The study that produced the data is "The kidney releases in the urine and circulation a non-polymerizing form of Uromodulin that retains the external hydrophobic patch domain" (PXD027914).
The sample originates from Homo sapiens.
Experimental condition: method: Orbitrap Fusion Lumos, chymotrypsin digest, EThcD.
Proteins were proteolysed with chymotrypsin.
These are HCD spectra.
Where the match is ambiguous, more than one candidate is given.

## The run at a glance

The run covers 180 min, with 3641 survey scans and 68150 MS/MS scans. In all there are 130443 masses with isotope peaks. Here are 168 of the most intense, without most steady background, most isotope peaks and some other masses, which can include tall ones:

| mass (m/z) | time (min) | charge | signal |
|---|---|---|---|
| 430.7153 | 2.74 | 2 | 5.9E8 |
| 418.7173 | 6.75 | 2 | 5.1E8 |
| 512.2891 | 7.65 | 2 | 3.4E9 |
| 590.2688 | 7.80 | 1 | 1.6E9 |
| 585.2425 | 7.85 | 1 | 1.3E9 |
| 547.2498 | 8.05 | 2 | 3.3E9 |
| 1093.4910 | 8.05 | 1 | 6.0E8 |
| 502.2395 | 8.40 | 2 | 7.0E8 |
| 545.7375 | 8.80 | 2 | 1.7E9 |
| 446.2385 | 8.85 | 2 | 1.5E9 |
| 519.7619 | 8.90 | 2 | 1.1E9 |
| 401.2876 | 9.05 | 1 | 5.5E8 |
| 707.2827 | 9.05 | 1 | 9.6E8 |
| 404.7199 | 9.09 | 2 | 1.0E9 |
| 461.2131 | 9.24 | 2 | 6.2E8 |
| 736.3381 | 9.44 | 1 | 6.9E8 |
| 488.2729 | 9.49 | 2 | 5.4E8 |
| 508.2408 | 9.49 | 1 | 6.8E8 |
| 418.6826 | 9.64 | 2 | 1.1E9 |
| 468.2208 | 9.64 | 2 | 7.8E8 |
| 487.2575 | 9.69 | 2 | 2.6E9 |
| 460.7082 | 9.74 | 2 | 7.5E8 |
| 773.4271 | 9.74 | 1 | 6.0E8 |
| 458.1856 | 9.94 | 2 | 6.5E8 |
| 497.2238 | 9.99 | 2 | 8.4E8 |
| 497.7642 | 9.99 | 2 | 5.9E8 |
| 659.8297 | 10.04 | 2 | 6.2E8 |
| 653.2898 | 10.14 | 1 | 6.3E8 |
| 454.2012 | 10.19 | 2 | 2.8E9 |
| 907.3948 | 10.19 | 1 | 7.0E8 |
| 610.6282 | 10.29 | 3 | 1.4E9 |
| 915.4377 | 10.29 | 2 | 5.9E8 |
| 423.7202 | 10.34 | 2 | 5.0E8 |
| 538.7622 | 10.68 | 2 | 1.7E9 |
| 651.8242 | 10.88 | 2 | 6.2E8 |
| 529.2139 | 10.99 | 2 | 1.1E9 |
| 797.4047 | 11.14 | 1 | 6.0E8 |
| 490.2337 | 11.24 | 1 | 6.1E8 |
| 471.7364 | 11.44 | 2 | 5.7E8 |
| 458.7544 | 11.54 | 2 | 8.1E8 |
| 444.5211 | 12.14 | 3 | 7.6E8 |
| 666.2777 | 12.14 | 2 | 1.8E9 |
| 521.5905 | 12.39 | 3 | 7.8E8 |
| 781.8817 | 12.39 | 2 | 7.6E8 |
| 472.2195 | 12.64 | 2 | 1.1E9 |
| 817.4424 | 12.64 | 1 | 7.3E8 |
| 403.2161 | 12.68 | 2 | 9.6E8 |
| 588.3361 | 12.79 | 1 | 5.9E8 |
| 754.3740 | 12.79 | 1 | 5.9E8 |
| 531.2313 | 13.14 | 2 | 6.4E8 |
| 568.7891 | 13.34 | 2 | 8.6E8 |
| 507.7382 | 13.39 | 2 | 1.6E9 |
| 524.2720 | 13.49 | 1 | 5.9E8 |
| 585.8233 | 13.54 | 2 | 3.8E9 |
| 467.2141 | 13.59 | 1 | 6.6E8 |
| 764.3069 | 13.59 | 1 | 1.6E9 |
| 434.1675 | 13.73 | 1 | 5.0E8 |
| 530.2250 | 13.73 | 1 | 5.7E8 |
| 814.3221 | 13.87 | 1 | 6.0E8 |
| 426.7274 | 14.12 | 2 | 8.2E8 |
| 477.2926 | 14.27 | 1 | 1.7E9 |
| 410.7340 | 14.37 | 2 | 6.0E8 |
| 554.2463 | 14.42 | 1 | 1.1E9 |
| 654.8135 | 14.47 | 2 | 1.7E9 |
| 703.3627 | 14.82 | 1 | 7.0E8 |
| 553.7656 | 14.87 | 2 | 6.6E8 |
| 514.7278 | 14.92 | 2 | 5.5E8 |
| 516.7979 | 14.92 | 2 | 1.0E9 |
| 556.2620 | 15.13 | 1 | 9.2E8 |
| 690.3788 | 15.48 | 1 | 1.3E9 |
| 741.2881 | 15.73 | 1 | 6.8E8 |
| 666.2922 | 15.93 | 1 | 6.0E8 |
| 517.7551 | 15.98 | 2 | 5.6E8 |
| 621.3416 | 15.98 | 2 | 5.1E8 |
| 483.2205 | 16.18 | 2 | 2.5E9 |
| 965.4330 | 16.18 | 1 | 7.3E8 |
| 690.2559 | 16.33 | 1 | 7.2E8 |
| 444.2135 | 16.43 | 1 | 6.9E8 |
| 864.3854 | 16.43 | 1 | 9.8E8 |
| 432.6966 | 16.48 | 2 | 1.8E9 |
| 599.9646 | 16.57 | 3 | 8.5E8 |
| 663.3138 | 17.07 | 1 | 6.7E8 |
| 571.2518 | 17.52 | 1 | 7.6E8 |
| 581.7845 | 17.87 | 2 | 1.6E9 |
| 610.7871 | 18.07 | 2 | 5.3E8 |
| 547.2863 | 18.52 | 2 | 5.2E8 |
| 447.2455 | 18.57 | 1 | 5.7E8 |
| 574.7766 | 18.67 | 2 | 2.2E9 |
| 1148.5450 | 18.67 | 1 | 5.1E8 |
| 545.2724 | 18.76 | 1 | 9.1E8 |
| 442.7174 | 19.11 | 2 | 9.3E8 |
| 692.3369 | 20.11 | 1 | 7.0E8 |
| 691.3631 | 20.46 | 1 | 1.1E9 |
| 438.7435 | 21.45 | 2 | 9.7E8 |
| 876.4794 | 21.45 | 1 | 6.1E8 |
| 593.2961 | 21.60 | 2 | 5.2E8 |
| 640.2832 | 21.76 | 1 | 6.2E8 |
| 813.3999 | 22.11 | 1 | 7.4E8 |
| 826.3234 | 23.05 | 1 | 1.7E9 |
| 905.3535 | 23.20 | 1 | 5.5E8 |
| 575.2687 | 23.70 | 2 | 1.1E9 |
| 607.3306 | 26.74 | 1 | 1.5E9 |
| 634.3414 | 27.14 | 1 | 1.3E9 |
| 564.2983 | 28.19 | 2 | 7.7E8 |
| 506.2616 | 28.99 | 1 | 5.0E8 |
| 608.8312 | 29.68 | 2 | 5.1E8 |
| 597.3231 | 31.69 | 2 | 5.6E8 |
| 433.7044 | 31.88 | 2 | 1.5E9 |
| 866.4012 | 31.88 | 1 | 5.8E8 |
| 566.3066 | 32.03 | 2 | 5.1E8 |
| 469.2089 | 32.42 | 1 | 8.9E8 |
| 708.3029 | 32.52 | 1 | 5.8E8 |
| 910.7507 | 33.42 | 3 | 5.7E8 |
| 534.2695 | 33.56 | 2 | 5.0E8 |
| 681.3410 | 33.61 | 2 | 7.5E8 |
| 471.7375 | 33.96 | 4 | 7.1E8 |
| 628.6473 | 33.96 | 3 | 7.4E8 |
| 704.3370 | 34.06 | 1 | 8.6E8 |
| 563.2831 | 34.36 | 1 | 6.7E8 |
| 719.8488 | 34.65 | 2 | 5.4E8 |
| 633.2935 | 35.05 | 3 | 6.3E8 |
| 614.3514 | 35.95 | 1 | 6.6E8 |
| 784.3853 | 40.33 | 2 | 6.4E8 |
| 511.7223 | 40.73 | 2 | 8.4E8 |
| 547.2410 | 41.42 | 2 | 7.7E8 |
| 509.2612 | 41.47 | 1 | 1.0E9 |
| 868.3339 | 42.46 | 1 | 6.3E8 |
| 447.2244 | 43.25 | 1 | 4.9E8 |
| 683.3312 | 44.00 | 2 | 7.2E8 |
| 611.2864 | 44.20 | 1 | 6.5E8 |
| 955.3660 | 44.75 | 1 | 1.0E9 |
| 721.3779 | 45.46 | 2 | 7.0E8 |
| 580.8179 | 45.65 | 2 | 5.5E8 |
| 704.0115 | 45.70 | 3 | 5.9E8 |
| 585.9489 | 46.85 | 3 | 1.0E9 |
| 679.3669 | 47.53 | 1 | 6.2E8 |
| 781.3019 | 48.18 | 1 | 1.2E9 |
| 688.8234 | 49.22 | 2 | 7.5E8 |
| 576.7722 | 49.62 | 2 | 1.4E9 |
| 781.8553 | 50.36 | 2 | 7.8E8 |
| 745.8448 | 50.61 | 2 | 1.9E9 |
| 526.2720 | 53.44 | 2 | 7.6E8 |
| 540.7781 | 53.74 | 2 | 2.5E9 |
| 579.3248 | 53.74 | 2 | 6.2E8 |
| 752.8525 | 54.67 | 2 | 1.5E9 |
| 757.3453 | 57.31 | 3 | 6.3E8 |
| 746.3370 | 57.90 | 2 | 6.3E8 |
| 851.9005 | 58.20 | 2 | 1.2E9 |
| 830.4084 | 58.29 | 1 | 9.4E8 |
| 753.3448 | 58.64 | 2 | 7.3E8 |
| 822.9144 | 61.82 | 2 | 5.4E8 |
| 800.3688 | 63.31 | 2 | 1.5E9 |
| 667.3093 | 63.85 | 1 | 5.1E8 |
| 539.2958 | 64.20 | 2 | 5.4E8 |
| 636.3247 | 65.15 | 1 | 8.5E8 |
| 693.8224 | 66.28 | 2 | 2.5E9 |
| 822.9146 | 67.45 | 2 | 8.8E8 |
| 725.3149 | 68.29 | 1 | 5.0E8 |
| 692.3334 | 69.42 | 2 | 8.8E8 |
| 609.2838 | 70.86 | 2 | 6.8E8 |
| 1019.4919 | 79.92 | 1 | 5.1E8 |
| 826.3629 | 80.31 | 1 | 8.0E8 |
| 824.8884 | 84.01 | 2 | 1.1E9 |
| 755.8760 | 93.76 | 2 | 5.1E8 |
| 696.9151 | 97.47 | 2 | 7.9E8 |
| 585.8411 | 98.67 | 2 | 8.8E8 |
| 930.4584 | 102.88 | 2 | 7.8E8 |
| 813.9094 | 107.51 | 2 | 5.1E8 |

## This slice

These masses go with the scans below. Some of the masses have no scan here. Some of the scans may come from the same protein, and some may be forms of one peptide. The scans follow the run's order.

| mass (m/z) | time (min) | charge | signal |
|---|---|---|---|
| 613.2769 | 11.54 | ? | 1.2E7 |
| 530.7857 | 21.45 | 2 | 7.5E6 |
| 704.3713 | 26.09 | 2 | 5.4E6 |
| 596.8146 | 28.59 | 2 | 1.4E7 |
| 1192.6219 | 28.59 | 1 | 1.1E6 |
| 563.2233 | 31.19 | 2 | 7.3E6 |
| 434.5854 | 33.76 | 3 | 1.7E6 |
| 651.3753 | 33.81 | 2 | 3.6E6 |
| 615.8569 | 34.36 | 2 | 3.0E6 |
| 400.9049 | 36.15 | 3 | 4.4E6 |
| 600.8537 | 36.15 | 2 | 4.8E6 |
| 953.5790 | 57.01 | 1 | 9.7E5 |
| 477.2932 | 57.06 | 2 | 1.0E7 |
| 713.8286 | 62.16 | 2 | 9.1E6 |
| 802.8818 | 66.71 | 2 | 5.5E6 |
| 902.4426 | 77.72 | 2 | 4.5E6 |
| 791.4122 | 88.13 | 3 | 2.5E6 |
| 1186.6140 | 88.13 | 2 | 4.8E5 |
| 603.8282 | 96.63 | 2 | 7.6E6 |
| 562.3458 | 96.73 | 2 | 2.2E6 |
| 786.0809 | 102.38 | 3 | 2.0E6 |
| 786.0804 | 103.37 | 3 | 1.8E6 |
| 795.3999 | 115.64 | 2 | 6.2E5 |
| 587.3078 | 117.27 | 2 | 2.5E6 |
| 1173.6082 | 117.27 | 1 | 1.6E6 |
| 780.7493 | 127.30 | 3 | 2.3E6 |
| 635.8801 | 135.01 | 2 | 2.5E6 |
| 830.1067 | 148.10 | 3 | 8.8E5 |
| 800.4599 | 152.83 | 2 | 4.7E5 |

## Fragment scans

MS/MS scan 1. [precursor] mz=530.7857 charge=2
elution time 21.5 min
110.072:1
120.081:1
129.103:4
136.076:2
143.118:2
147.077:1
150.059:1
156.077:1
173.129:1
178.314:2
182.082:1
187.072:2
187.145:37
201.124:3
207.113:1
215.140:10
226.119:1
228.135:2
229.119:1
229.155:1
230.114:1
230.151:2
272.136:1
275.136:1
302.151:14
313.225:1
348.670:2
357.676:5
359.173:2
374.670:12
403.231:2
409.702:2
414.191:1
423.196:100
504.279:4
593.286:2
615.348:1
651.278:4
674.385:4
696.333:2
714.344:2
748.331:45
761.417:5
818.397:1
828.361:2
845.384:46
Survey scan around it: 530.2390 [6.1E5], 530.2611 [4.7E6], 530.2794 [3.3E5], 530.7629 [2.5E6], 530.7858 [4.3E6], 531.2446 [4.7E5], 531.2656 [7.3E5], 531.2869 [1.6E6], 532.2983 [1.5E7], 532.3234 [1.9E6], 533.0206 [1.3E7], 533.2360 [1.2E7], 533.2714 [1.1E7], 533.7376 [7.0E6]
Candidate: ADLSGITKQQ (0.90)
Source protein: Kallistatin (SERPINA4, P29622)
Peak identities: 147.077 = y1; 187.072 = b2; 275.136 = y2; 403.231 = y3; 504.279 = y4; 674.385 = y6; 761.417 = y7

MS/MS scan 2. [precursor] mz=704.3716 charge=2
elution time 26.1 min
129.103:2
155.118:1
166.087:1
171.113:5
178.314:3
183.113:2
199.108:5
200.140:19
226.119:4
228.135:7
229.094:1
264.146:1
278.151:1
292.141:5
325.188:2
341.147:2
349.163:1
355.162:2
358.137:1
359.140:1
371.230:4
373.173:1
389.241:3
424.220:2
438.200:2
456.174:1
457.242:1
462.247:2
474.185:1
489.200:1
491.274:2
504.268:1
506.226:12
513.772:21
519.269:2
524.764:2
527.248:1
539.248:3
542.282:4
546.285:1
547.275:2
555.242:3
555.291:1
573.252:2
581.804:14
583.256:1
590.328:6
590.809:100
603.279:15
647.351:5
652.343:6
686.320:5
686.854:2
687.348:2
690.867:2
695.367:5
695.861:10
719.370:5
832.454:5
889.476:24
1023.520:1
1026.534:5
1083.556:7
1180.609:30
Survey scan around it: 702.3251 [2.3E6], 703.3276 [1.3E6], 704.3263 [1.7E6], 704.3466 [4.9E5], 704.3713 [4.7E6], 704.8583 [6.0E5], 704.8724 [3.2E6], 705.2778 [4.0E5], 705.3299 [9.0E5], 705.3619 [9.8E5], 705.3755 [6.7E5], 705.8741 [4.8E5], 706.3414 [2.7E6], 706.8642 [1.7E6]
Candidate: NLPGHGLETRVGSA (0.99)
Source protein: Kallistatin (SERPINA4, P29622)
Peak identities: 171.113 = int GL; 200.140 = a2; 228.135 = b2; 292.141 = int PGH; 325.188 = b3; 349.163 = int PGHG; 462.247 = int PGHGL; 491.274 = a5; 513.772 = y10++; 519.269 = b5; 542.282 = y11++; 581.804 = y12-H2O++; 590.328 = y6; 590.809 = y12++; 647.351 = y13++; 695.367 = parent-H2O++; 695.861 = parent-NH3++; 719.370 = y7; 832.454 = y8; 889.476 = y9; 1026.534 = y10; 1083.556 = y11; 1180.609 = y12

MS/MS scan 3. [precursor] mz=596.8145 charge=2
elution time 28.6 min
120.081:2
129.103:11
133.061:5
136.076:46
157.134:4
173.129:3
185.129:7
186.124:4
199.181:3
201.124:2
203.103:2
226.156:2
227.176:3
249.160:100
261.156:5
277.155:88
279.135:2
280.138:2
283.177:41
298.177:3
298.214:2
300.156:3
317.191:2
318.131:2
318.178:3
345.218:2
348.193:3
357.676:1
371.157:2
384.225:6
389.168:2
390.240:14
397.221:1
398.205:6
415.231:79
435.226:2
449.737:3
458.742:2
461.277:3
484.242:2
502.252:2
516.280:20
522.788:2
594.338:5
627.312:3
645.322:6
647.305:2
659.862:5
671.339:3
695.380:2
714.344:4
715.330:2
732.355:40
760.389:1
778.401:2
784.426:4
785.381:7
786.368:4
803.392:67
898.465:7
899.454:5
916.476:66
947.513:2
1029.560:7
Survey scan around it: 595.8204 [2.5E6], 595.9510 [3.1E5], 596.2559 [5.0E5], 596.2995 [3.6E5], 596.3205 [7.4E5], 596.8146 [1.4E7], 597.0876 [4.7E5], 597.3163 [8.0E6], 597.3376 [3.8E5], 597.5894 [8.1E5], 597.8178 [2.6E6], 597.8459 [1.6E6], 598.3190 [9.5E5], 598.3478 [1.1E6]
Candidate: YLIASETPGKN (0.99)
Source protein: Kallistatin (SERPINA4, P29622)
Peak identities: 133.061 = y1; 136.076 = immonium Y; 157.134 = int IA-CO; 185.129 = int IA; 186.124 = int GK; 199.181 = int LI-CO; 227.176 = int LI; 249.160 = a2; 261.156 = y2; 277.155 = b2; 283.177 = int PGK; 298.214 = int LIA; 318.131 = int SET; 318.178 = y3; 357.676 = y7-H2O++; 384.225 = int TPGK; 389.168 = int ASET; 390.240 = b3; 397.221 = y4-H2O; 398.205 = y4-NH3; 415.231 = y4; 449.737 = y9-H2O++; 458.742 = y9++; 461.277 = b4; 516.280 = y5; 627.312 = y6-H2O; 645.322 = y6; 714.344 = y7-H2O; 715.330 = y7-NH3; 732.355 = y7; 760.389 = b7-H2O; 778.401 = b7; 785.381 = y8-H2O; 786.368 = y8-NH3; 803.392 = y8; 898.465 = y9-H2O; 899.454 = y9-NH3; 916.476 = y9; 1029.560 = y10

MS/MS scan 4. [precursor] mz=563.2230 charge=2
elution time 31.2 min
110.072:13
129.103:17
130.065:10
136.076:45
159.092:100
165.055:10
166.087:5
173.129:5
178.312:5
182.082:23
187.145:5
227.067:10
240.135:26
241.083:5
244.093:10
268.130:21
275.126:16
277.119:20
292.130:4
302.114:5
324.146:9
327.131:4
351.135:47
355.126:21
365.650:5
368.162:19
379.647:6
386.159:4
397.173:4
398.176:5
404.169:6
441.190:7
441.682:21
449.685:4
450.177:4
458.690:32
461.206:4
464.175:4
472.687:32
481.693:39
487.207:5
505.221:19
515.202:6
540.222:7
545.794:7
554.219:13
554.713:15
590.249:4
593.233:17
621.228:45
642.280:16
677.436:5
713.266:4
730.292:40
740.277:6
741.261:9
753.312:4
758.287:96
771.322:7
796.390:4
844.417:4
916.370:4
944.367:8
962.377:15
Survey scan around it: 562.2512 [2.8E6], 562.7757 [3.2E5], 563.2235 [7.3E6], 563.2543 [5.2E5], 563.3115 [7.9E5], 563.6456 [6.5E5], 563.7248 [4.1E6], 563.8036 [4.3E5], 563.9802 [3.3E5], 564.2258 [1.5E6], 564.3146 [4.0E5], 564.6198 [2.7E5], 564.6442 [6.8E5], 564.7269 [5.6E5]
Candidate: [-17.0265]-QDQEHHWY (0.99)
Source protein: Kallistatin (SERPINA4, P29622)
Peak identities: 110.072 = immonium H; 136.076 = immonium Y; 159.092 = immonium W; 182.082 = y1; 227.067 = b2; 244.093 = int DQ; 275.126 = int HH; 302.114 = b5-H2O++; 324.146 = int HW; 327.131 = a3; 355.126 = b3; 368.162 = y2; 379.647 = b6++; 386.159 = int EHH-H2O; 404.169 = int EHH; 441.190 = y6-H2O++; 441.682 = y6-NH3++; 461.206 = int HHW; 464.175 = b7-NH3++; 472.687 = b7++; 487.207 = y3-H2O; 505.221 = y3; 554.219 = parent-H2O++; 554.713 = parent-NH3++; 590.249 = int EHHW; 593.233 = a5; 621.228 = b5; 642.280 = y4; 730.292 = a6; 740.277 = b6-H2O; 741.261 = b6-NH3; 753.312 = y5-H2O; 758.287 = b6; 771.322 = y5; 916.370 = a7; 944.367 = b7

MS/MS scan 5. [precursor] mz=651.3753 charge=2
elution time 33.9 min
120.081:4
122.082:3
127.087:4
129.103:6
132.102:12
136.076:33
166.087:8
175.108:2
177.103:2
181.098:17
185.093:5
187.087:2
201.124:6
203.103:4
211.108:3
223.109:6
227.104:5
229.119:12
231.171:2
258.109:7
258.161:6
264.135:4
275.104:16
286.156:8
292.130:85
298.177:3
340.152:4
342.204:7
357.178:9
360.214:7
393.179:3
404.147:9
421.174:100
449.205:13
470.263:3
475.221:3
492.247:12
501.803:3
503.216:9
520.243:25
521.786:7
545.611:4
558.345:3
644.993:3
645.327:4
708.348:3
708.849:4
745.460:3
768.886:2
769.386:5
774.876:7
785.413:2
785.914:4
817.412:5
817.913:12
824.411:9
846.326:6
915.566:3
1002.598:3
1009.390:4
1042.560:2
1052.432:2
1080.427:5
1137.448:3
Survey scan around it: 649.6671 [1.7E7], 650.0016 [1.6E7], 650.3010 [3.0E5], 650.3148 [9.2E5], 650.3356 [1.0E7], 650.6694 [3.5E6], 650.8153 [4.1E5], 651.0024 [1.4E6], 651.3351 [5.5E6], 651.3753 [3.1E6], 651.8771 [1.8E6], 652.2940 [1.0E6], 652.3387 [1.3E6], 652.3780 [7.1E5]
Compared with scan 1, the neutral mass is about 241.18 Da heavier. Moved by the same mass: scan 1's y4 to 745.460 (y6 here), y6 to 915.566 (y8 here), y7 to 1002.598 (y9 here).
Candidate: ADLSGITKQQKL (0.90)
Source protein: Kallistatin (SERPINA4, P29622)
Peak identities: 132.102 = y1; 501.803 = y9++; 521.786 = b10++; 558.345 = y10++; 745.460 = y6; 915.566 = y8; 1002.598 = y9; 1042.560 = b10

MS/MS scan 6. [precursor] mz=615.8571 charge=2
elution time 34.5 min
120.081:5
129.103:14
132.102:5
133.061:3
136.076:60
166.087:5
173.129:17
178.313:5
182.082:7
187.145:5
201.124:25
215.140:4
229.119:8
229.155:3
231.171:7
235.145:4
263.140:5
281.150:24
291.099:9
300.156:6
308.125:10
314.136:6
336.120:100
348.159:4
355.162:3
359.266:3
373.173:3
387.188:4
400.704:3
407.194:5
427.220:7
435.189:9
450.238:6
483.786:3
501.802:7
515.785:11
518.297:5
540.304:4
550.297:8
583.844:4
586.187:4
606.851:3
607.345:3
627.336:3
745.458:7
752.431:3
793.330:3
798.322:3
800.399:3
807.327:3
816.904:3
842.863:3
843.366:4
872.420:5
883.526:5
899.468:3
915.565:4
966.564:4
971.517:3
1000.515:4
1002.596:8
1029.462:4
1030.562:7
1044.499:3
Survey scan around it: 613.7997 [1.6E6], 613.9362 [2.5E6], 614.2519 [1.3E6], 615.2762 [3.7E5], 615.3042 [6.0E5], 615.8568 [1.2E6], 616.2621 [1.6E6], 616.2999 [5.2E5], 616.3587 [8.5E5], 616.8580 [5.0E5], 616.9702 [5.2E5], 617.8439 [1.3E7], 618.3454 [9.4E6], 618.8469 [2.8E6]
Against scan 5, this peptide measures about 71.04 Da lighter. Recurring here: scan 5's y1, y6, y8, y9 and y9++. Shifted by that mass: that scan's b10 to 971.517 (b9 here).
Candidate: DLSGITKQQKL (0.95)
Source protein: Kallistatin (SERPINA4, P29622)
Peak identities: 132.102 = y1; 201.124 = a2; 229.119 = b2; 355.162 = b4-H2O; 373.173 = b4; 501.802 = y9++; 606.851 = parent-H2O++; 607.345 = parent-NH3++; 745.458 = y6; 915.565 = y8; 971.517 = b9; 1002.596 = y9

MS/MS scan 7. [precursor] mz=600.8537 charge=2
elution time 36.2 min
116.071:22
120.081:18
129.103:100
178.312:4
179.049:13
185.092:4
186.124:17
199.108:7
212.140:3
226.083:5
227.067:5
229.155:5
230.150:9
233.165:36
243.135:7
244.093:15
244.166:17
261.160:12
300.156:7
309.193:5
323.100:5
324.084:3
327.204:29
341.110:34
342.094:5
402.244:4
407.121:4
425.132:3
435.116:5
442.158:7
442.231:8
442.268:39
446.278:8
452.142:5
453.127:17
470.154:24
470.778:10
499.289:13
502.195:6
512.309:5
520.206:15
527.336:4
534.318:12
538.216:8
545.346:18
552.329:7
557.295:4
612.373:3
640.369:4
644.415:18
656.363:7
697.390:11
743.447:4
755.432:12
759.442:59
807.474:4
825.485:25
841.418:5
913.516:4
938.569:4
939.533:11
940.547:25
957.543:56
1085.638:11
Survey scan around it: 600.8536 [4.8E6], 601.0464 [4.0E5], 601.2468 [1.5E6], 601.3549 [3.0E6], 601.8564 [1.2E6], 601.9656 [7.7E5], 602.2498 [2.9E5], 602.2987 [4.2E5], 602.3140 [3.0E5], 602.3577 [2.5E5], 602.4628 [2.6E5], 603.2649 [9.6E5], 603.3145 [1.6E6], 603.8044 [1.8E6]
Candidate: FLGKVVDPTKP (0.99)
Source protein: Kallistatin (SERPINA4, P29622)
Peak identities: 116.071 = y1; 120.081 = immonium F; 186.124 = int GK; 199.108 = int PT; 212.140 = int TK-H2O; 230.150 = int TK; 233.165 = a2; 244.166 = y2; 261.160 = b2; 327.204 = y3-H2O; 442.231 = int DPTK; 442.268 = y4; 446.278 = b4; 470.778 = y9++; 527.336 = b5-H2O; 534.318 = b10-H2O++; 545.346 = b5; 557.295 = y5; 644.415 = b6; 656.363 = y6; 755.432 = y7; 759.442 = b7; 939.533 = b9-H2O; 940.547 = y9; 957.543 = b9; 1085.638 = b10

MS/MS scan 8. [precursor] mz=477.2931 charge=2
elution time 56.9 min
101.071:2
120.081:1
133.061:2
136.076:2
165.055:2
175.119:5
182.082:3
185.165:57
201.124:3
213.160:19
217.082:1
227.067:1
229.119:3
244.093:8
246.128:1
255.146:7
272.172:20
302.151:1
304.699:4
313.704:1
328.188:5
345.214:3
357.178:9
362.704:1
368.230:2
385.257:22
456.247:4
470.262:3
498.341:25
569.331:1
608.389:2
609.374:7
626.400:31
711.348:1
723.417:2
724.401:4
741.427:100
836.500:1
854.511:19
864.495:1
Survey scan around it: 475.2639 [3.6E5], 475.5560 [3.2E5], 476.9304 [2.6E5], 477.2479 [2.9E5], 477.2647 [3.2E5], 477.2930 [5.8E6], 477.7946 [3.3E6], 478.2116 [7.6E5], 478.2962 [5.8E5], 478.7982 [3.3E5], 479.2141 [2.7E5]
Candidate: VLDQILPR (0.99)
Source protein: Kallistatin (SERPINA4, P29622)
Peak identities: 101.071 = immonium Q; 175.119 = y1; 185.165 = a2; 201.124 = int LD-CO; 213.160 = b2; 229.119 = int LD; 244.093 = int DQ; 255.146 = y2-NH3; 272.172 = y2; 313.704 = y5++; 328.188 = b3; 357.178 = int LDQ; 362.704 = y6-NH3++; 368.230 = y3-NH3; 385.257 = y3; 456.247 = b4; 470.262 = int LDQI; 498.341 = y4; 569.331 = b5; 609.374 = y5-NH3; 626.400 = y5; 723.417 = y6-H2O; 724.401 = y6-NH3; 741.427 = y6; 836.500 = y7-H2O; 854.511 = y7

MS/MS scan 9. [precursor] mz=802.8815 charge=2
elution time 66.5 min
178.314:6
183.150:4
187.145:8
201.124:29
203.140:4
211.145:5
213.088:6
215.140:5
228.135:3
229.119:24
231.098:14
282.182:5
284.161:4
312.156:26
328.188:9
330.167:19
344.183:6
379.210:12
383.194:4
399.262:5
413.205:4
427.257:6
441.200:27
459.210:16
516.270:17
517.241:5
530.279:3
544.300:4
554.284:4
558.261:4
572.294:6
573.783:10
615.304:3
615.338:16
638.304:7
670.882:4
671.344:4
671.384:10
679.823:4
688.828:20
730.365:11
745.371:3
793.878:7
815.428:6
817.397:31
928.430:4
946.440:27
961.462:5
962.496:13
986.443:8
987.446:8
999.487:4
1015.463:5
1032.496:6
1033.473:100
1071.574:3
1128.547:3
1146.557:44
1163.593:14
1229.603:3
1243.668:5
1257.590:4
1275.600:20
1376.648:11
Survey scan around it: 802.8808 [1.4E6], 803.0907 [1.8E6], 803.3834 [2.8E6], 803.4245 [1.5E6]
Candidate: N[+0.9840]LTELSESDVHRGF (0.99)
Source protein: Kallistatin (SERPINA4, P29622)
Peak identities: 187.145 = int LT-CO; 201.124 = a2; 213.088 = int TE-H2O; 215.140 = int LT; 229.119 = b2; 231.098 = int TE; 312.156 = b3-H2O; 330.167 = b3; 344.183 = int LTE; 379.210 = y3; 441.200 = b4-H2O; 459.210 = b4; 516.270 = y4; 517.241 = y9++; 544.300 = a5; 554.284 = b5-H2O; 572.294 = b5; 573.783 = y10++; 615.338 = y5; 638.304 = y11++; 679.823 = y12-H2O++; 688.828 = y12++; 730.365 = y6; 745.371 = y13++; 793.878 = parent-H2O++; 817.397 = y7; 928.430 = y8-H2O; 946.440 = y8; 1015.463 = y9-H2O; 1033.473 = y9; 1128.547 = y10-H2O; 1146.557 = y10; 1257.590 = y11-H2O; 1275.600 = y11; 1376.648 = y12

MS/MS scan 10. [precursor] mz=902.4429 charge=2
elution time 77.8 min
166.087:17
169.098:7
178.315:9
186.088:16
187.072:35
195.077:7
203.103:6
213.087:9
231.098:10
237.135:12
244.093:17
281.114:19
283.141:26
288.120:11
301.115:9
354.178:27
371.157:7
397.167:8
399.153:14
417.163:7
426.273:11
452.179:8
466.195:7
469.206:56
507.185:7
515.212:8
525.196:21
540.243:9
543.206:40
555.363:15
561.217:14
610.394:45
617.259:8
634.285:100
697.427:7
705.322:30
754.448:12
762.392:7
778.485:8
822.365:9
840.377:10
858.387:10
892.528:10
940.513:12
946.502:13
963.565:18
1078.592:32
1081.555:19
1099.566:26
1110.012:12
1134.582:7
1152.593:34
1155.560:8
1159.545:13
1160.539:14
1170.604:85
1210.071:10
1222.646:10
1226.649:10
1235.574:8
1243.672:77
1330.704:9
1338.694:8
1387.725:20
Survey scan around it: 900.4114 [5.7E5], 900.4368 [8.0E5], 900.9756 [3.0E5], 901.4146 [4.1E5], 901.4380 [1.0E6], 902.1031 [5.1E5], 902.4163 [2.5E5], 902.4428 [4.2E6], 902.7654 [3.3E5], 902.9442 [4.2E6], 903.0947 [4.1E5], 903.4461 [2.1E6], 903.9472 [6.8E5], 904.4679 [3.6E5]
Candidate: ETGEGSPSLKIAPANADF (0.99)
Source protein: Kallistatin (SERPINA4, P29622)
Peak identities: 166.087 = y1; 169.098 = int AP; 186.088 = int AN; 187.072 = int GE; 203.103 = a2; 213.087 = b2-H2O; 231.098 = b2; 244.093 = int GEG; 281.114 = y2; 283.141 = int PAN; 288.120 = b3; 301.115 = int NAD; 354.178 = int APAN; 371.157 = int EGSP; 399.153 = b4-H2O; 417.163 = b4; 426.273 = int PSLK; 466.195 = y4; 469.206 = int PANAD; 543.206 = b6-H2O; 561.217 = b6; 610.394 = int PSLKIA; 617.259 = y6-NH3; 634.285 = y6; 705.322 = y7; 762.392 = b16++; 840.377 = b9-H2O; 858.387 = b9; 946.502 = y9; 1081.555 = b11-H2O; 1099.566 = b11; 1152.593 = b12-H2O; 1170.604 = b12; 1226.649 = y12-NH3; 1243.672 = y12; 1330.704 = y13; 1338.694 = b14; 1387.725 = y14

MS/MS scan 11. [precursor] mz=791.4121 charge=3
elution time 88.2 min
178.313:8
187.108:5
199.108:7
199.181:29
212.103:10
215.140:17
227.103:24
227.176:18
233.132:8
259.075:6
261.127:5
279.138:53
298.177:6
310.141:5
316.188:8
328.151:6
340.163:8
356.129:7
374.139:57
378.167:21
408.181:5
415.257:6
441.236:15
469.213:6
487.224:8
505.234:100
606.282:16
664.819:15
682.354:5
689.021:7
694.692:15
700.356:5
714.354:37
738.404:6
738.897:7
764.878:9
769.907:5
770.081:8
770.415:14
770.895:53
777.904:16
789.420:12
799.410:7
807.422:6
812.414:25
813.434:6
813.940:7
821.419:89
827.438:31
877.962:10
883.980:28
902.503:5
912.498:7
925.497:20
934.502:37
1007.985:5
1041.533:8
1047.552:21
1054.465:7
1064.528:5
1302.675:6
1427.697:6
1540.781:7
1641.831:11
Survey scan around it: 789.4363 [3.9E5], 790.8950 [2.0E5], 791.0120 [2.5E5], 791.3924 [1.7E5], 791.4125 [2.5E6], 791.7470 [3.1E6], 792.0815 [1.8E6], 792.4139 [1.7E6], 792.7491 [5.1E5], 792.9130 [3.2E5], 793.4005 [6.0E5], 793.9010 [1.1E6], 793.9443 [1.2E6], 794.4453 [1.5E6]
Candidate: ILPNQGKM[+15.9949]REIEEVLTPEM[+15.9949]L (0.90)
Source protein: Kallistatin (SERPINA4, P29622)
Peak identities: 199.181 = a2; 215.140 = y2-CH4SO; 227.176 = b2; 261.127 = y2-H2O; 279.138 = y2; 310.141 = int TPE-H2O; 328.151 = int TPE; 340.163 = int PNQ; 356.129 = int PEM[+15.9949]-H2O; 374.139 = int PEM[+15.9949]; 408.181 = y3; 441.236 = b8-NH3++; 487.224 = y4-H2O; 505.234 = y4; 606.282 = y5; 770.081 = parent-CH4SO+++; 770.415 = parent-CH4SO+++ iso1; 777.904 = b13++; 827.438 = b14++; 883.980 = b15++; 925.497 = b16-H2O++; 934.502 = b16++; 1047.552 = b18++; 1064.528 = y18-H2O++

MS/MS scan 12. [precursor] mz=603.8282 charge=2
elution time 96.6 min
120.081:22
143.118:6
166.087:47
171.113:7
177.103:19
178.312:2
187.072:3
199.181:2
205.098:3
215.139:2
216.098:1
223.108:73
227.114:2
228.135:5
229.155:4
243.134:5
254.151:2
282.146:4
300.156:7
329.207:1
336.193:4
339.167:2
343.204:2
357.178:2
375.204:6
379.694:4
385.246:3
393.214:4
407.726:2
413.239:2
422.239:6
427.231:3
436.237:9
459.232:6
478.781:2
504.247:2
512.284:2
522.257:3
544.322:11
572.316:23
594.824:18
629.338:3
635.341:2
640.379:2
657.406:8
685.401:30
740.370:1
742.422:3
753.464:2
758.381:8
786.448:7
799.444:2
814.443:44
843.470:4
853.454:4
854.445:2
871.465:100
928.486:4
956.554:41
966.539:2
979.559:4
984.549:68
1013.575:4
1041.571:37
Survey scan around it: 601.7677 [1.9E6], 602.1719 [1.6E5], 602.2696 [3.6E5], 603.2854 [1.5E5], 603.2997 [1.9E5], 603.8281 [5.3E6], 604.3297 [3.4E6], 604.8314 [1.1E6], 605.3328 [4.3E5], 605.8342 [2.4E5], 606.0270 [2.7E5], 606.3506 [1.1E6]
Candidate: SRSQILEGLGF (0.99)
Source protein: Kallistatin (SERPINA4, P29622)
Peak identities: 120.081 = immonium F; 143.118 = int GL-CO; 166.087 = y1; 171.113 = int GL; 187.072 = int EG; 205.098 = y2-H2O; 215.139 = int LE-CO; 216.098 = int SQ; 223.108 = y2; 227.114 = b2-NH3; 228.135 = int GLG; 243.134 = int LE; 282.146 = int LEG-H2O; 300.156 = int LEG; 336.193 = y3; 343.204 = b6++; 357.178 = int EGLG; 375.204 = y4-H2O; 393.214 = y4; 407.726 = b7++; 413.239 = int ILEG; 427.231 = b8-H2O++; 436.237 = b8++; 459.232 = b4; 504.247 = y5-H2O; 512.284 = b10-H2O++; 522.257 = y5; 544.322 = a5; 572.316 = b5; 594.824 = parent-H2O++; 635.341 = y6; 657.406 = a6; 685.401 = b6; 786.448 = a7; 814.443 = b7; 843.470 = a8; 853.454 = b8-H2O; 854.445 = b8-NH3; 871.465 = b8; 956.554 = a9; 966.539 = b9-H2O; 984.549 = b9; 1013.575 = a10; 1041.571 = b10

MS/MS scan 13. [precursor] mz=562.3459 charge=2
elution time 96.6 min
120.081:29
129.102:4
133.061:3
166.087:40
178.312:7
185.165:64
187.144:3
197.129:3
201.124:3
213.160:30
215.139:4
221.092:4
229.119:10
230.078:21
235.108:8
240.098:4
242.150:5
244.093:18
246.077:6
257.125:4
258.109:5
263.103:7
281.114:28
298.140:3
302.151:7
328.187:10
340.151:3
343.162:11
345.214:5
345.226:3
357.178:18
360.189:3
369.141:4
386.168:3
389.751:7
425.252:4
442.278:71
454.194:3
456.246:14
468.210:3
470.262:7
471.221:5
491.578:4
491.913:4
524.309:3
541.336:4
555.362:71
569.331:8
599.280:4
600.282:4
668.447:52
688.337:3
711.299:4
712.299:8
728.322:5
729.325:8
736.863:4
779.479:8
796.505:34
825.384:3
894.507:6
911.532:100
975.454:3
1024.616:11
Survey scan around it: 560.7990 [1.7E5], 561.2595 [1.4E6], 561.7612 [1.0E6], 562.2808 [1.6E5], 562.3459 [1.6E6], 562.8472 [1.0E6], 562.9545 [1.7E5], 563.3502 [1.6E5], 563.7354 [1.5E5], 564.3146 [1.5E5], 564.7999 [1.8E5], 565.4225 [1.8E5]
Compared with scan 8, the neutral mass is about 170.11 Da heavier. The peaks in common include scan 8's b2, b3, b4 and b5. Moved by the same mass: scan 8's y1 to 345.226 (y3 here), y2 to 442.278 (y4 here), y3 to 555.362 (y5 here), y4 to 668.447 (y6 here), y5 to 796.505 (y7 here).
Candidate: VLDQILPRLG (0.99)
Source protein: Kallistatin (SERPINA4, P29622)
Peak identities: 185.165 = a2; 201.124 = int LD-CO; 213.160 = b2; 229.119 = int LD; 242.150 = int QI; 244.093 = int DQ; 328.187 = b3; 345.226 = y3; 357.178 = int LDQ; 425.252 = y4-NH3; 442.278 = y4; 456.246 = b4; 470.262 = int LDQI; 541.336 = a5; 555.362 = y5; 569.331 = b5; 668.447 = y6; 796.505 = y7; 894.507 = y8-NH3; 911.532 = y8; 1024.616 = y9

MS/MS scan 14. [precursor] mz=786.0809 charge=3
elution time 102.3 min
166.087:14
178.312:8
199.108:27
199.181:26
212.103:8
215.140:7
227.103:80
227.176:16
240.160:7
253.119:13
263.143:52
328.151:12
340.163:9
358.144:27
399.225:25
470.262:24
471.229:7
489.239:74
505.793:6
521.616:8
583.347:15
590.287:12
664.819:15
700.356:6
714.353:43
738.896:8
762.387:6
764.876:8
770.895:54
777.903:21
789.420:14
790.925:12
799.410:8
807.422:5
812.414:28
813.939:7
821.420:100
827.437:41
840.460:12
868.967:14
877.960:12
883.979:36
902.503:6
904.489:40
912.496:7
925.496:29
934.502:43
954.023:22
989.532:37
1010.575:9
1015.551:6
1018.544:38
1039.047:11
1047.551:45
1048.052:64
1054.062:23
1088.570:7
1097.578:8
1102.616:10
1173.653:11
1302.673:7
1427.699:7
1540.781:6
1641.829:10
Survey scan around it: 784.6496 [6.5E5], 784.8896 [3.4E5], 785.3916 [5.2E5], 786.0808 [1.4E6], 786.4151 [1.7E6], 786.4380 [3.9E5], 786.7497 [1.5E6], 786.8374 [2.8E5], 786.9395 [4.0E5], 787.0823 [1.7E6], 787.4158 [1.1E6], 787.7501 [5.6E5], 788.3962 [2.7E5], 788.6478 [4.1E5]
Compared with scan 11, the neutral mass is about 15.99 Da lighter. Recurring here: that scan's b2, b13++, b14++, b15++, b16++ and b18++. Shifted by that mass: scan 11's y2 to 263.143, y4 to 489.239, y5 to 590.287.
Candidate: ILPNQGKM[+15.9949]REIEEVLTPEML (0.90)
Source protein: Kallistatin (SERPINA4, P29622)
Peak identities: 199.181 = a2; 227.176 = b2; 263.143 = y2; 328.151 = int TPE; 340.163 = int PNQ; 358.144 = int PEM; 471.229 = y4-H2O; 489.239 = y4; 590.287 = y5; 777.903 = b13++; 827.437 = b14++; 883.979 = b15++; 925.496 = b16-H2O++; 934.502 = b16++; 1039.047 = b18-NH3++; 1047.551 = b18++; 1048.052 = b18++ iso1

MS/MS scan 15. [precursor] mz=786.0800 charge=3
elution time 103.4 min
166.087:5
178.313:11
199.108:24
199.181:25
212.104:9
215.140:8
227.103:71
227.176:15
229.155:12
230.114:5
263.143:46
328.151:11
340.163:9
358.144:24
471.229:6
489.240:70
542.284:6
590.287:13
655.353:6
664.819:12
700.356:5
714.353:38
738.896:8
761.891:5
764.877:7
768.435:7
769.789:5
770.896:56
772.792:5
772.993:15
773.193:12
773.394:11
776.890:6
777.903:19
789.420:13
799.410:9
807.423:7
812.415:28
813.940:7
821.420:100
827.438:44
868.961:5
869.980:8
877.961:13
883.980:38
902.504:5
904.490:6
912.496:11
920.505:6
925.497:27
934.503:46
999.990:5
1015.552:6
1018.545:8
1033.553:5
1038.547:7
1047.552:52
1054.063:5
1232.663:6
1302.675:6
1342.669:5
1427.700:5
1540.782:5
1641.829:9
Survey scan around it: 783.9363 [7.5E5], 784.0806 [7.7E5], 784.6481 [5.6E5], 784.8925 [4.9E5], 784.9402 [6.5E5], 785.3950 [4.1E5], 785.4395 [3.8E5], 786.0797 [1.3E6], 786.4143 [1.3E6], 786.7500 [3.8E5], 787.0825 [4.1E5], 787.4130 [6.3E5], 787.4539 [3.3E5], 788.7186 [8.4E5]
Same precursor as scan 14. Shared peaks include scan 14's b13++, b14++, b15++, b16++, b18++, y2, y4 and y5.
Candidate: ILPNQGKM[+15.9949]REIEEVLTPEML (0.90)
Source protein: Kallistatin (SERPINA4, P29622)
Peak identities: 199.181 = a2; 227.176 = b2; 263.143 = y2; 328.151 = int TPE; 340.163 = int PNQ; 358.144 = int PEM; 471.229 = y4-H2O; 489.240 = y4; 590.287 = y5; 777.903 = b13++; 827.438 = b14++; 883.980 = b15++; 925.497 = b16-H2O++; 934.503 = b16++; 1038.547 = b18-H2O++; 1047.552 = b18++

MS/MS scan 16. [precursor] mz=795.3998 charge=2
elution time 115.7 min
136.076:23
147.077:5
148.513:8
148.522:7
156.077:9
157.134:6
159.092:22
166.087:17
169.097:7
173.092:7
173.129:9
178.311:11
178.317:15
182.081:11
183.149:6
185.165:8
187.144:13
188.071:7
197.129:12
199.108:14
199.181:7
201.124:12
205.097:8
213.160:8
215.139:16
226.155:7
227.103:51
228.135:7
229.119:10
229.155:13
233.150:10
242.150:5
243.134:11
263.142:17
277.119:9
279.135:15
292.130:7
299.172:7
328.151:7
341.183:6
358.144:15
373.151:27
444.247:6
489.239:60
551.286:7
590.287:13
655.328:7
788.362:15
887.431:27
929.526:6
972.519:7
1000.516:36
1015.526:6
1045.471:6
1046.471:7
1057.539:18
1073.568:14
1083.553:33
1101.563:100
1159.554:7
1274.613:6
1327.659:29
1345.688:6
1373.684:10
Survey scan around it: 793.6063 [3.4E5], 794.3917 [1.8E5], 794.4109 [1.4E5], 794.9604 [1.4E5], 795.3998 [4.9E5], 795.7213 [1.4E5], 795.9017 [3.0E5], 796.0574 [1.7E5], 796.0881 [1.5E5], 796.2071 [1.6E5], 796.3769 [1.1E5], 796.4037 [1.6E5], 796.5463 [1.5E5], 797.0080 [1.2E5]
Relative to scan 15, the neutral mass is about 766.43 Da lighter. Shared peaks include that scan's y2, y4 and y5. Moved by the same mass, divided by the ion's charge: that scan's b16++ to 551.286 (b9++ here).
Candidate: MREIEEVLTPEML (0.90)
Source protein: Kallistatin (SERPINA4, P29622)
Peak identities: 263.142 = y2; 328.151 = int TPE; 358.144 = int PEM; 489.239 = y4; 551.286 = b9++; 590.287 = y5; 655.328 = b11-H2O++; 788.362 = b6; 887.431 = b7; 972.519 = a8; 1000.516 = b8; 1073.568 = a9; 1083.553 = b9-H2O; 1101.563 = b9; 1327.659 = b11

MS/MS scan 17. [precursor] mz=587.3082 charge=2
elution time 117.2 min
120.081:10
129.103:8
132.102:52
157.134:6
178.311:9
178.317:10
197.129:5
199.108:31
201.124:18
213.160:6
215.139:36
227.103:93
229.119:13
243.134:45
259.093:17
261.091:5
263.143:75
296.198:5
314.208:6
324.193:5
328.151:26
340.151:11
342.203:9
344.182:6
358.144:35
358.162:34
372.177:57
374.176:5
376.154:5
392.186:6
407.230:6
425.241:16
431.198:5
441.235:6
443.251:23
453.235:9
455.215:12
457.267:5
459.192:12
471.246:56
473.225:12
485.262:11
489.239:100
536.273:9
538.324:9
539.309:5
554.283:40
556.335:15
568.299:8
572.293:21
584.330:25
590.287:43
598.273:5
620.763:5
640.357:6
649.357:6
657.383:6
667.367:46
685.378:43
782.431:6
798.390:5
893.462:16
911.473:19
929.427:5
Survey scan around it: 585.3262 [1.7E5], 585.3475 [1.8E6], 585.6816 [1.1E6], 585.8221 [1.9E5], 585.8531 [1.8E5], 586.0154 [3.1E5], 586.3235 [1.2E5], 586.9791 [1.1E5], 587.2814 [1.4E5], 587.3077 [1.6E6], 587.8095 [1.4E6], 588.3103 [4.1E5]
Compared with scan 16, the neutral mass is about 416.18 Da lighter. The peaks in common include that scan's y2, y4 and y5. Moved by the same mass: that scan's b6 to 372.177 (b3 here), b7 to 471.246 (b4 here), b8 to 584.330 (b5 here), b9 to 685.378 (b6 here), b11 to 911.473 (b8 here).
Candidate: IEEVLTPEML (0.99)
Source protein: Kallistatin (SERPINA4, P29622)
Peak identities: 132.102 = y1; 199.108 = int TP; 201.124 = int EV-CO; 213.160 = int VL; 215.139 = a2; 227.103 = int PE; 229.119 = int EV; 243.134 = b2; 259.093 = int EE; 261.091 = int EM; 263.143 = y2; 296.198 = int VLT-H2O; 314.208 = int VLT; 324.193 = int EVL-H2O; 328.151 = int TPE; 340.151 = int EEV-H2O; 342.203 = int EVL; 344.182 = a3; 358.144 = int PEM; 358.162 = int EEV; 372.177 = b3; 374.176 = y3-H2O; 392.186 = y3; 441.235 = int LTPE; 443.251 = a4; 453.235 = b4-H2O; 459.192 = int TPEM; 471.246 = b4; 489.239 = y4; 556.335 = a5; 584.330 = b5; 590.287 = y5; 657.383 = a6; 667.367 = b6-H2O; 685.378 = b6; 782.431 = b7; 893.462 = b8-H2O; 911.473 = b8

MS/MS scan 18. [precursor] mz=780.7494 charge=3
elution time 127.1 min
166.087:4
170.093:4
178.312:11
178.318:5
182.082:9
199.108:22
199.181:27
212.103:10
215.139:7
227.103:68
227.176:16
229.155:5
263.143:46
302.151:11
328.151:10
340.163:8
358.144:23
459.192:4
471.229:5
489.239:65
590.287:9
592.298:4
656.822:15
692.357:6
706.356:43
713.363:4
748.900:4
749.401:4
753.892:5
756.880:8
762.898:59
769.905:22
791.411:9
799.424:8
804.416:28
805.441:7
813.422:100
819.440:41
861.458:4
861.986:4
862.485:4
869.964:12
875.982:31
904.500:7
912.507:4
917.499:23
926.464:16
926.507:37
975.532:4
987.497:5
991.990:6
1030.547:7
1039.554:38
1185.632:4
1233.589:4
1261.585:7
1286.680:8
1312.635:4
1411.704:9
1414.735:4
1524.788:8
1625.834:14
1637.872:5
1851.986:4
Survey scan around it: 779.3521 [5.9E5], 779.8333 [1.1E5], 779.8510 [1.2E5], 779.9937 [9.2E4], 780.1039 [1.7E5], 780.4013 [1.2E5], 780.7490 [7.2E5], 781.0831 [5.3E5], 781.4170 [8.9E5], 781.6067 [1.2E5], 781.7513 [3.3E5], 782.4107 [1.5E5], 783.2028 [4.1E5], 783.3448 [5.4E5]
Against scan 15, this peptide measures about 15.99 Da lighter. The peaks in common include scan 15's b2, y2, y4 and y5. Moved by the same mass, divided by the ion's charge: scan 15's b13++ to 769.905, b14++ to 819.440, b15++ to 875.982, b16++ to 926.507, b18++ to 1039.554.
Candidate: ILPNQGKMREIEEVLTPEML (0.90)
Source protein: Kallistatin (SERPINA4, P29622)
Peak identities: 199.181 = a2; 227.176 = b2; 263.143 = y2; 328.151 = int TPE; 340.163 = int PNQ; 358.144 = int PEM; 459.192 = int TPEM; 471.229 = y4-H2O; 489.239 = y4; 590.287 = y5; 769.905 = b13++; 819.440 = b14++; 875.982 = b15++; 917.499 = b16-H2O++; 926.507 = b16++; 1030.547 = b18-H2O++; 1039.554 = b18++; 1637.872 = b14

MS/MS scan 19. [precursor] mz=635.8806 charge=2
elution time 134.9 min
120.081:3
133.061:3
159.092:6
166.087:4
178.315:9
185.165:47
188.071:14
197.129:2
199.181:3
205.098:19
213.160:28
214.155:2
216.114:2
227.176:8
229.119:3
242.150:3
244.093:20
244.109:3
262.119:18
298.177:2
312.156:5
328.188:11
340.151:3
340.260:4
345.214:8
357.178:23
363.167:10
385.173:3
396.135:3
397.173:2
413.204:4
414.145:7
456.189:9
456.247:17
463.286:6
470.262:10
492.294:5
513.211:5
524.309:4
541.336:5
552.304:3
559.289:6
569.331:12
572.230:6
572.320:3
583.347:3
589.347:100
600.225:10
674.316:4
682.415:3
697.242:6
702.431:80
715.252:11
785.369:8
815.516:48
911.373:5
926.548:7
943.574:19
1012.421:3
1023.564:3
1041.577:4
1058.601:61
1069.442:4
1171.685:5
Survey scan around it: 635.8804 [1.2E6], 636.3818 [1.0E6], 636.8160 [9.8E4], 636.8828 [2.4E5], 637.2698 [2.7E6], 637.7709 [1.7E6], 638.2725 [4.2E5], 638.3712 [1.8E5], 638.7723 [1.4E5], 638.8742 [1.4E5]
Against scan 13, the neutral mass is about 147.07 Da heavier. The peaks in common include that scan's b2, b3, b4 and b5. Moved by the same mass: scan 13's y3 to 492.294 (y4 here), y4 to 589.347 (y5 here), y5 to 702.431 (y6 here), y6 to 815.516 (y7 here), y7 to 943.574 (y8 here).
Candidate: VLDQILPRLGF (0.99)
Source protein: Kallistatin (SERPINA4, P29622)
Peak identities: 120.081 = immonium F; 166.087 = y1; 185.165 = a2; 199.181 = int IL-CO; 205.098 = y2-H2O; 213.160 = b2; 214.155 = int QI-CO; 227.176 = int IL; 229.119 = int LD; 242.150 = int QI; 244.093 = int DQ; 328.188 = b3; 357.178 = int LDQ; 456.247 = b4; 470.262 = int LDQI; 492.294 = y4; 541.336 = a5; 552.304 = b5-NH3; 569.331 = b5; 572.320 = y5-NH3; 589.347 = y5; 682.415 = b6; 702.431 = y6; 815.516 = y7; 926.548 = y8-NH3; 943.574 = y8; 1041.577 = y9-NH3; 1058.601 = y9; 1171.685 = y10

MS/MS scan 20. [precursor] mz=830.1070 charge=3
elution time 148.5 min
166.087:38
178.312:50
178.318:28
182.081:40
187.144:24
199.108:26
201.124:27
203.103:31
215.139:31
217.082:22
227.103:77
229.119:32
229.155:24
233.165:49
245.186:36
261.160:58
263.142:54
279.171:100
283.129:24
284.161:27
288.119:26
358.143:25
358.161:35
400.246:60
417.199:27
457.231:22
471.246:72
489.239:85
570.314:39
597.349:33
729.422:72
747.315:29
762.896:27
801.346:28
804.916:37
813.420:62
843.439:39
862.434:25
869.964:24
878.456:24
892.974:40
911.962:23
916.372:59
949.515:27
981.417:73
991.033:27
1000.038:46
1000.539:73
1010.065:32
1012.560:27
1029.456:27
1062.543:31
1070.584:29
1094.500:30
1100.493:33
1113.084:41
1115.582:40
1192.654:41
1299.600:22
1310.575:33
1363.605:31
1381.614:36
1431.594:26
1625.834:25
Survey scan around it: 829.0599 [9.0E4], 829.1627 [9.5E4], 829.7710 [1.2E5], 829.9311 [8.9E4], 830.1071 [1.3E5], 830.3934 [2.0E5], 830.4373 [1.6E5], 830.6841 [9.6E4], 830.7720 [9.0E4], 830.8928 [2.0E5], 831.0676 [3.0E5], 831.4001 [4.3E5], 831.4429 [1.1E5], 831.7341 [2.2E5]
Candidate: FILPNQGKMREIEEVLTPEML isolated at M+1 (0.90)
Source protein: Kallistatin (SERPINA4, P29622)
Peak identities: 233.165 = a2; 261.160 = b2; 263.142 = y2; 489.239 = y4; 843.439 = b14++; 892.974 = b15++; 949.515 = b16++; 991.033 = b17-H2O++; 1000.038 = b17++; 1000.539 = b17++ iso1; 1113.084 = b19++

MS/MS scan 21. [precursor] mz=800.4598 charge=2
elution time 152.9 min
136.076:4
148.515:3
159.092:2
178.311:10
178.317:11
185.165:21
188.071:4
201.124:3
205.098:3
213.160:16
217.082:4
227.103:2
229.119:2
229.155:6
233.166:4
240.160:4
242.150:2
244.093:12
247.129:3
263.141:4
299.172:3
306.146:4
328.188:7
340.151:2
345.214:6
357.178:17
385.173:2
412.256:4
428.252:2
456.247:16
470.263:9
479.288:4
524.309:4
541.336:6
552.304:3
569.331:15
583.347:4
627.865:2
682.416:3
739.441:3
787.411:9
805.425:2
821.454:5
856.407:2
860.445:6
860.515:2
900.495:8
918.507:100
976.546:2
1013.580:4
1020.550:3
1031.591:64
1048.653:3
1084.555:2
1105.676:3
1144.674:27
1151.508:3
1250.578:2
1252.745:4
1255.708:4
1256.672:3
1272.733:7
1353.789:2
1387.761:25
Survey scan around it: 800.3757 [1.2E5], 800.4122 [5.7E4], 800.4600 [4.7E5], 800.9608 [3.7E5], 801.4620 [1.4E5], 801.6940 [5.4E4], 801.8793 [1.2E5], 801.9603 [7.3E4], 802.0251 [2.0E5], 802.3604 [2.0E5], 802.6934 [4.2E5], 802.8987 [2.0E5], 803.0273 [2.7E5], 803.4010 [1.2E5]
Against scan 19, the neutral mass is about 329.16 Da heavier. Shared peaks include scan 19's b2, b3, b4, b5 and b6. Shifted by that mass: scan 19's y4 to 821.454 (y7 here), y5 to 918.507 (y8 here), y6 to 1031.591 (y9 here), y7 to 1144.674 (y10 here), y8 to 1272.733 (y11 here).
Candidate: VLDQILPRLGFTDL (0.99)
Source protein: Kallistatin (SERPINA4, P29622)
Peak identities: 185.165 = a2; 205.098 = int GF; 213.160 = b2; 217.082 = int TD; 229.119 = y2-H2O; 242.150 = int QI; 244.093 = int DQ; 247.129 = y2; 306.146 = int GFT; 328.188 = b3; 357.178 = int LDQ; 428.252 = a4; 456.247 = b4; 470.263 = int LDQI; 541.336 = a5; 552.304 = b5-NH3; 569.331 = b5; 627.865 = y11-H2O++; 682.416 = b6; 821.454 = y7; 900.495 = y8-H2O; 918.507 = y8; 1013.580 = y9-H2O; 1031.591 = y9; 1048.653 = b9; 1105.676 = b10; 1144.674 = y10; 1252.745 = b11; 1255.708 = y11-NH3; 1272.733 = y11; 1353.789 = b12; 1387.761 = y12

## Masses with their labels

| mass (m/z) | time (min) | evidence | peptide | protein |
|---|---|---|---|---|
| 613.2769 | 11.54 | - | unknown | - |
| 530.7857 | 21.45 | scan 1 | ADLSGITKQQ | SERPINA4 |
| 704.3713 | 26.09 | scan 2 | NLPGHGLETRVGSA | SERPINA4 |
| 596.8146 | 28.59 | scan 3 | YLIASETPGKN | SERPINA4 |
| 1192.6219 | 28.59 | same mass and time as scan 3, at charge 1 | YLIASETPGKN | SERPINA4 |
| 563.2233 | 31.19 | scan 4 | [-17.0265]-QDQEHHWY | SERPINA4 |
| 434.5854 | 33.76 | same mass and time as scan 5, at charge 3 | ADLSGITKQQKL | SERPINA4 |
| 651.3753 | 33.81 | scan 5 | ADLSGITKQQKL | SERPINA4 |
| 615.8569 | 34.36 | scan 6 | DLSGITKQQKL | SERPINA4 |
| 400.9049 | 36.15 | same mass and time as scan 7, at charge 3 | FLGKVVDPTKP | SERPINA4 |
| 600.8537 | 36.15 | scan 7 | FLGKVVDPTKP | SERPINA4 |
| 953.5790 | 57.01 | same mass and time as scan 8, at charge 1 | VLDQILPR | SERPINA4 |
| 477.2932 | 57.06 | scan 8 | VLDQILPR | SERPINA4 |
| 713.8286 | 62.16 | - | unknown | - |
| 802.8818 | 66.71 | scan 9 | N[+0.9840]LTELSESDVHRGF | SERPINA4 |
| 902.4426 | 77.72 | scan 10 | ETGEGSPSLKIAPANADF | SERPINA4 |
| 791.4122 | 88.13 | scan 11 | ILPNQGKM[+15.9949]REIEEVLTPEM[+15.9949]L | SERPINA4 |
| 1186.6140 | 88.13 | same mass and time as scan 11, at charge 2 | ILPNQGKM[+15.9949]REIEEVLTPEM[+15.9949]L | SERPINA4 |
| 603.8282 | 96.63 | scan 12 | SRSQILEGLGF | SERPINA4 |
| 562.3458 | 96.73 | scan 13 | VLDQILPRLG | SERPINA4 |
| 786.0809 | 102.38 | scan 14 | ILPNQGKM[+15.9949]REIEEVLTPEML | SERPINA4 |
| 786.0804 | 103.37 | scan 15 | ILPNQGKM[+15.9949]REIEEVLTPEML | SERPINA4 |
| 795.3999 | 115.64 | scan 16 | MREIEEVLTPEML | SERPINA4 |
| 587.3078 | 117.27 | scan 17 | IEEVLTPEML | SERPINA4 |
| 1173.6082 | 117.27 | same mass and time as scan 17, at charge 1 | IEEVLTPEML | SERPINA4 |
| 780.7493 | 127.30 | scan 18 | ILPNQGKMREIEEVLTPEML | SERPINA4 |
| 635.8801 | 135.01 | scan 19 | VLDQILPRLGF | SERPINA4 |
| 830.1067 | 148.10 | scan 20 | FILPNQGKMREIEEVLTPEML isolated at M+1 | SERPINA4 |
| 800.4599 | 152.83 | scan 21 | VLDQILPRLGFTDL | SERPINA4 |

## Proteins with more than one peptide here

- Scans 1, 2, 3, 4, 5, 6, 7, 8, 9, 10, 11, 12, 13, 14, 15, 16, 17, 18, 19, 20 and 21: 18 peptides of Kallistatin (SERPINA4, P29622). These scans cover residues 41-58, 64-74, 97-121, 129-142, 248-255, 278-298, 328-341, 346-357 and 417-427 of its 427 residues.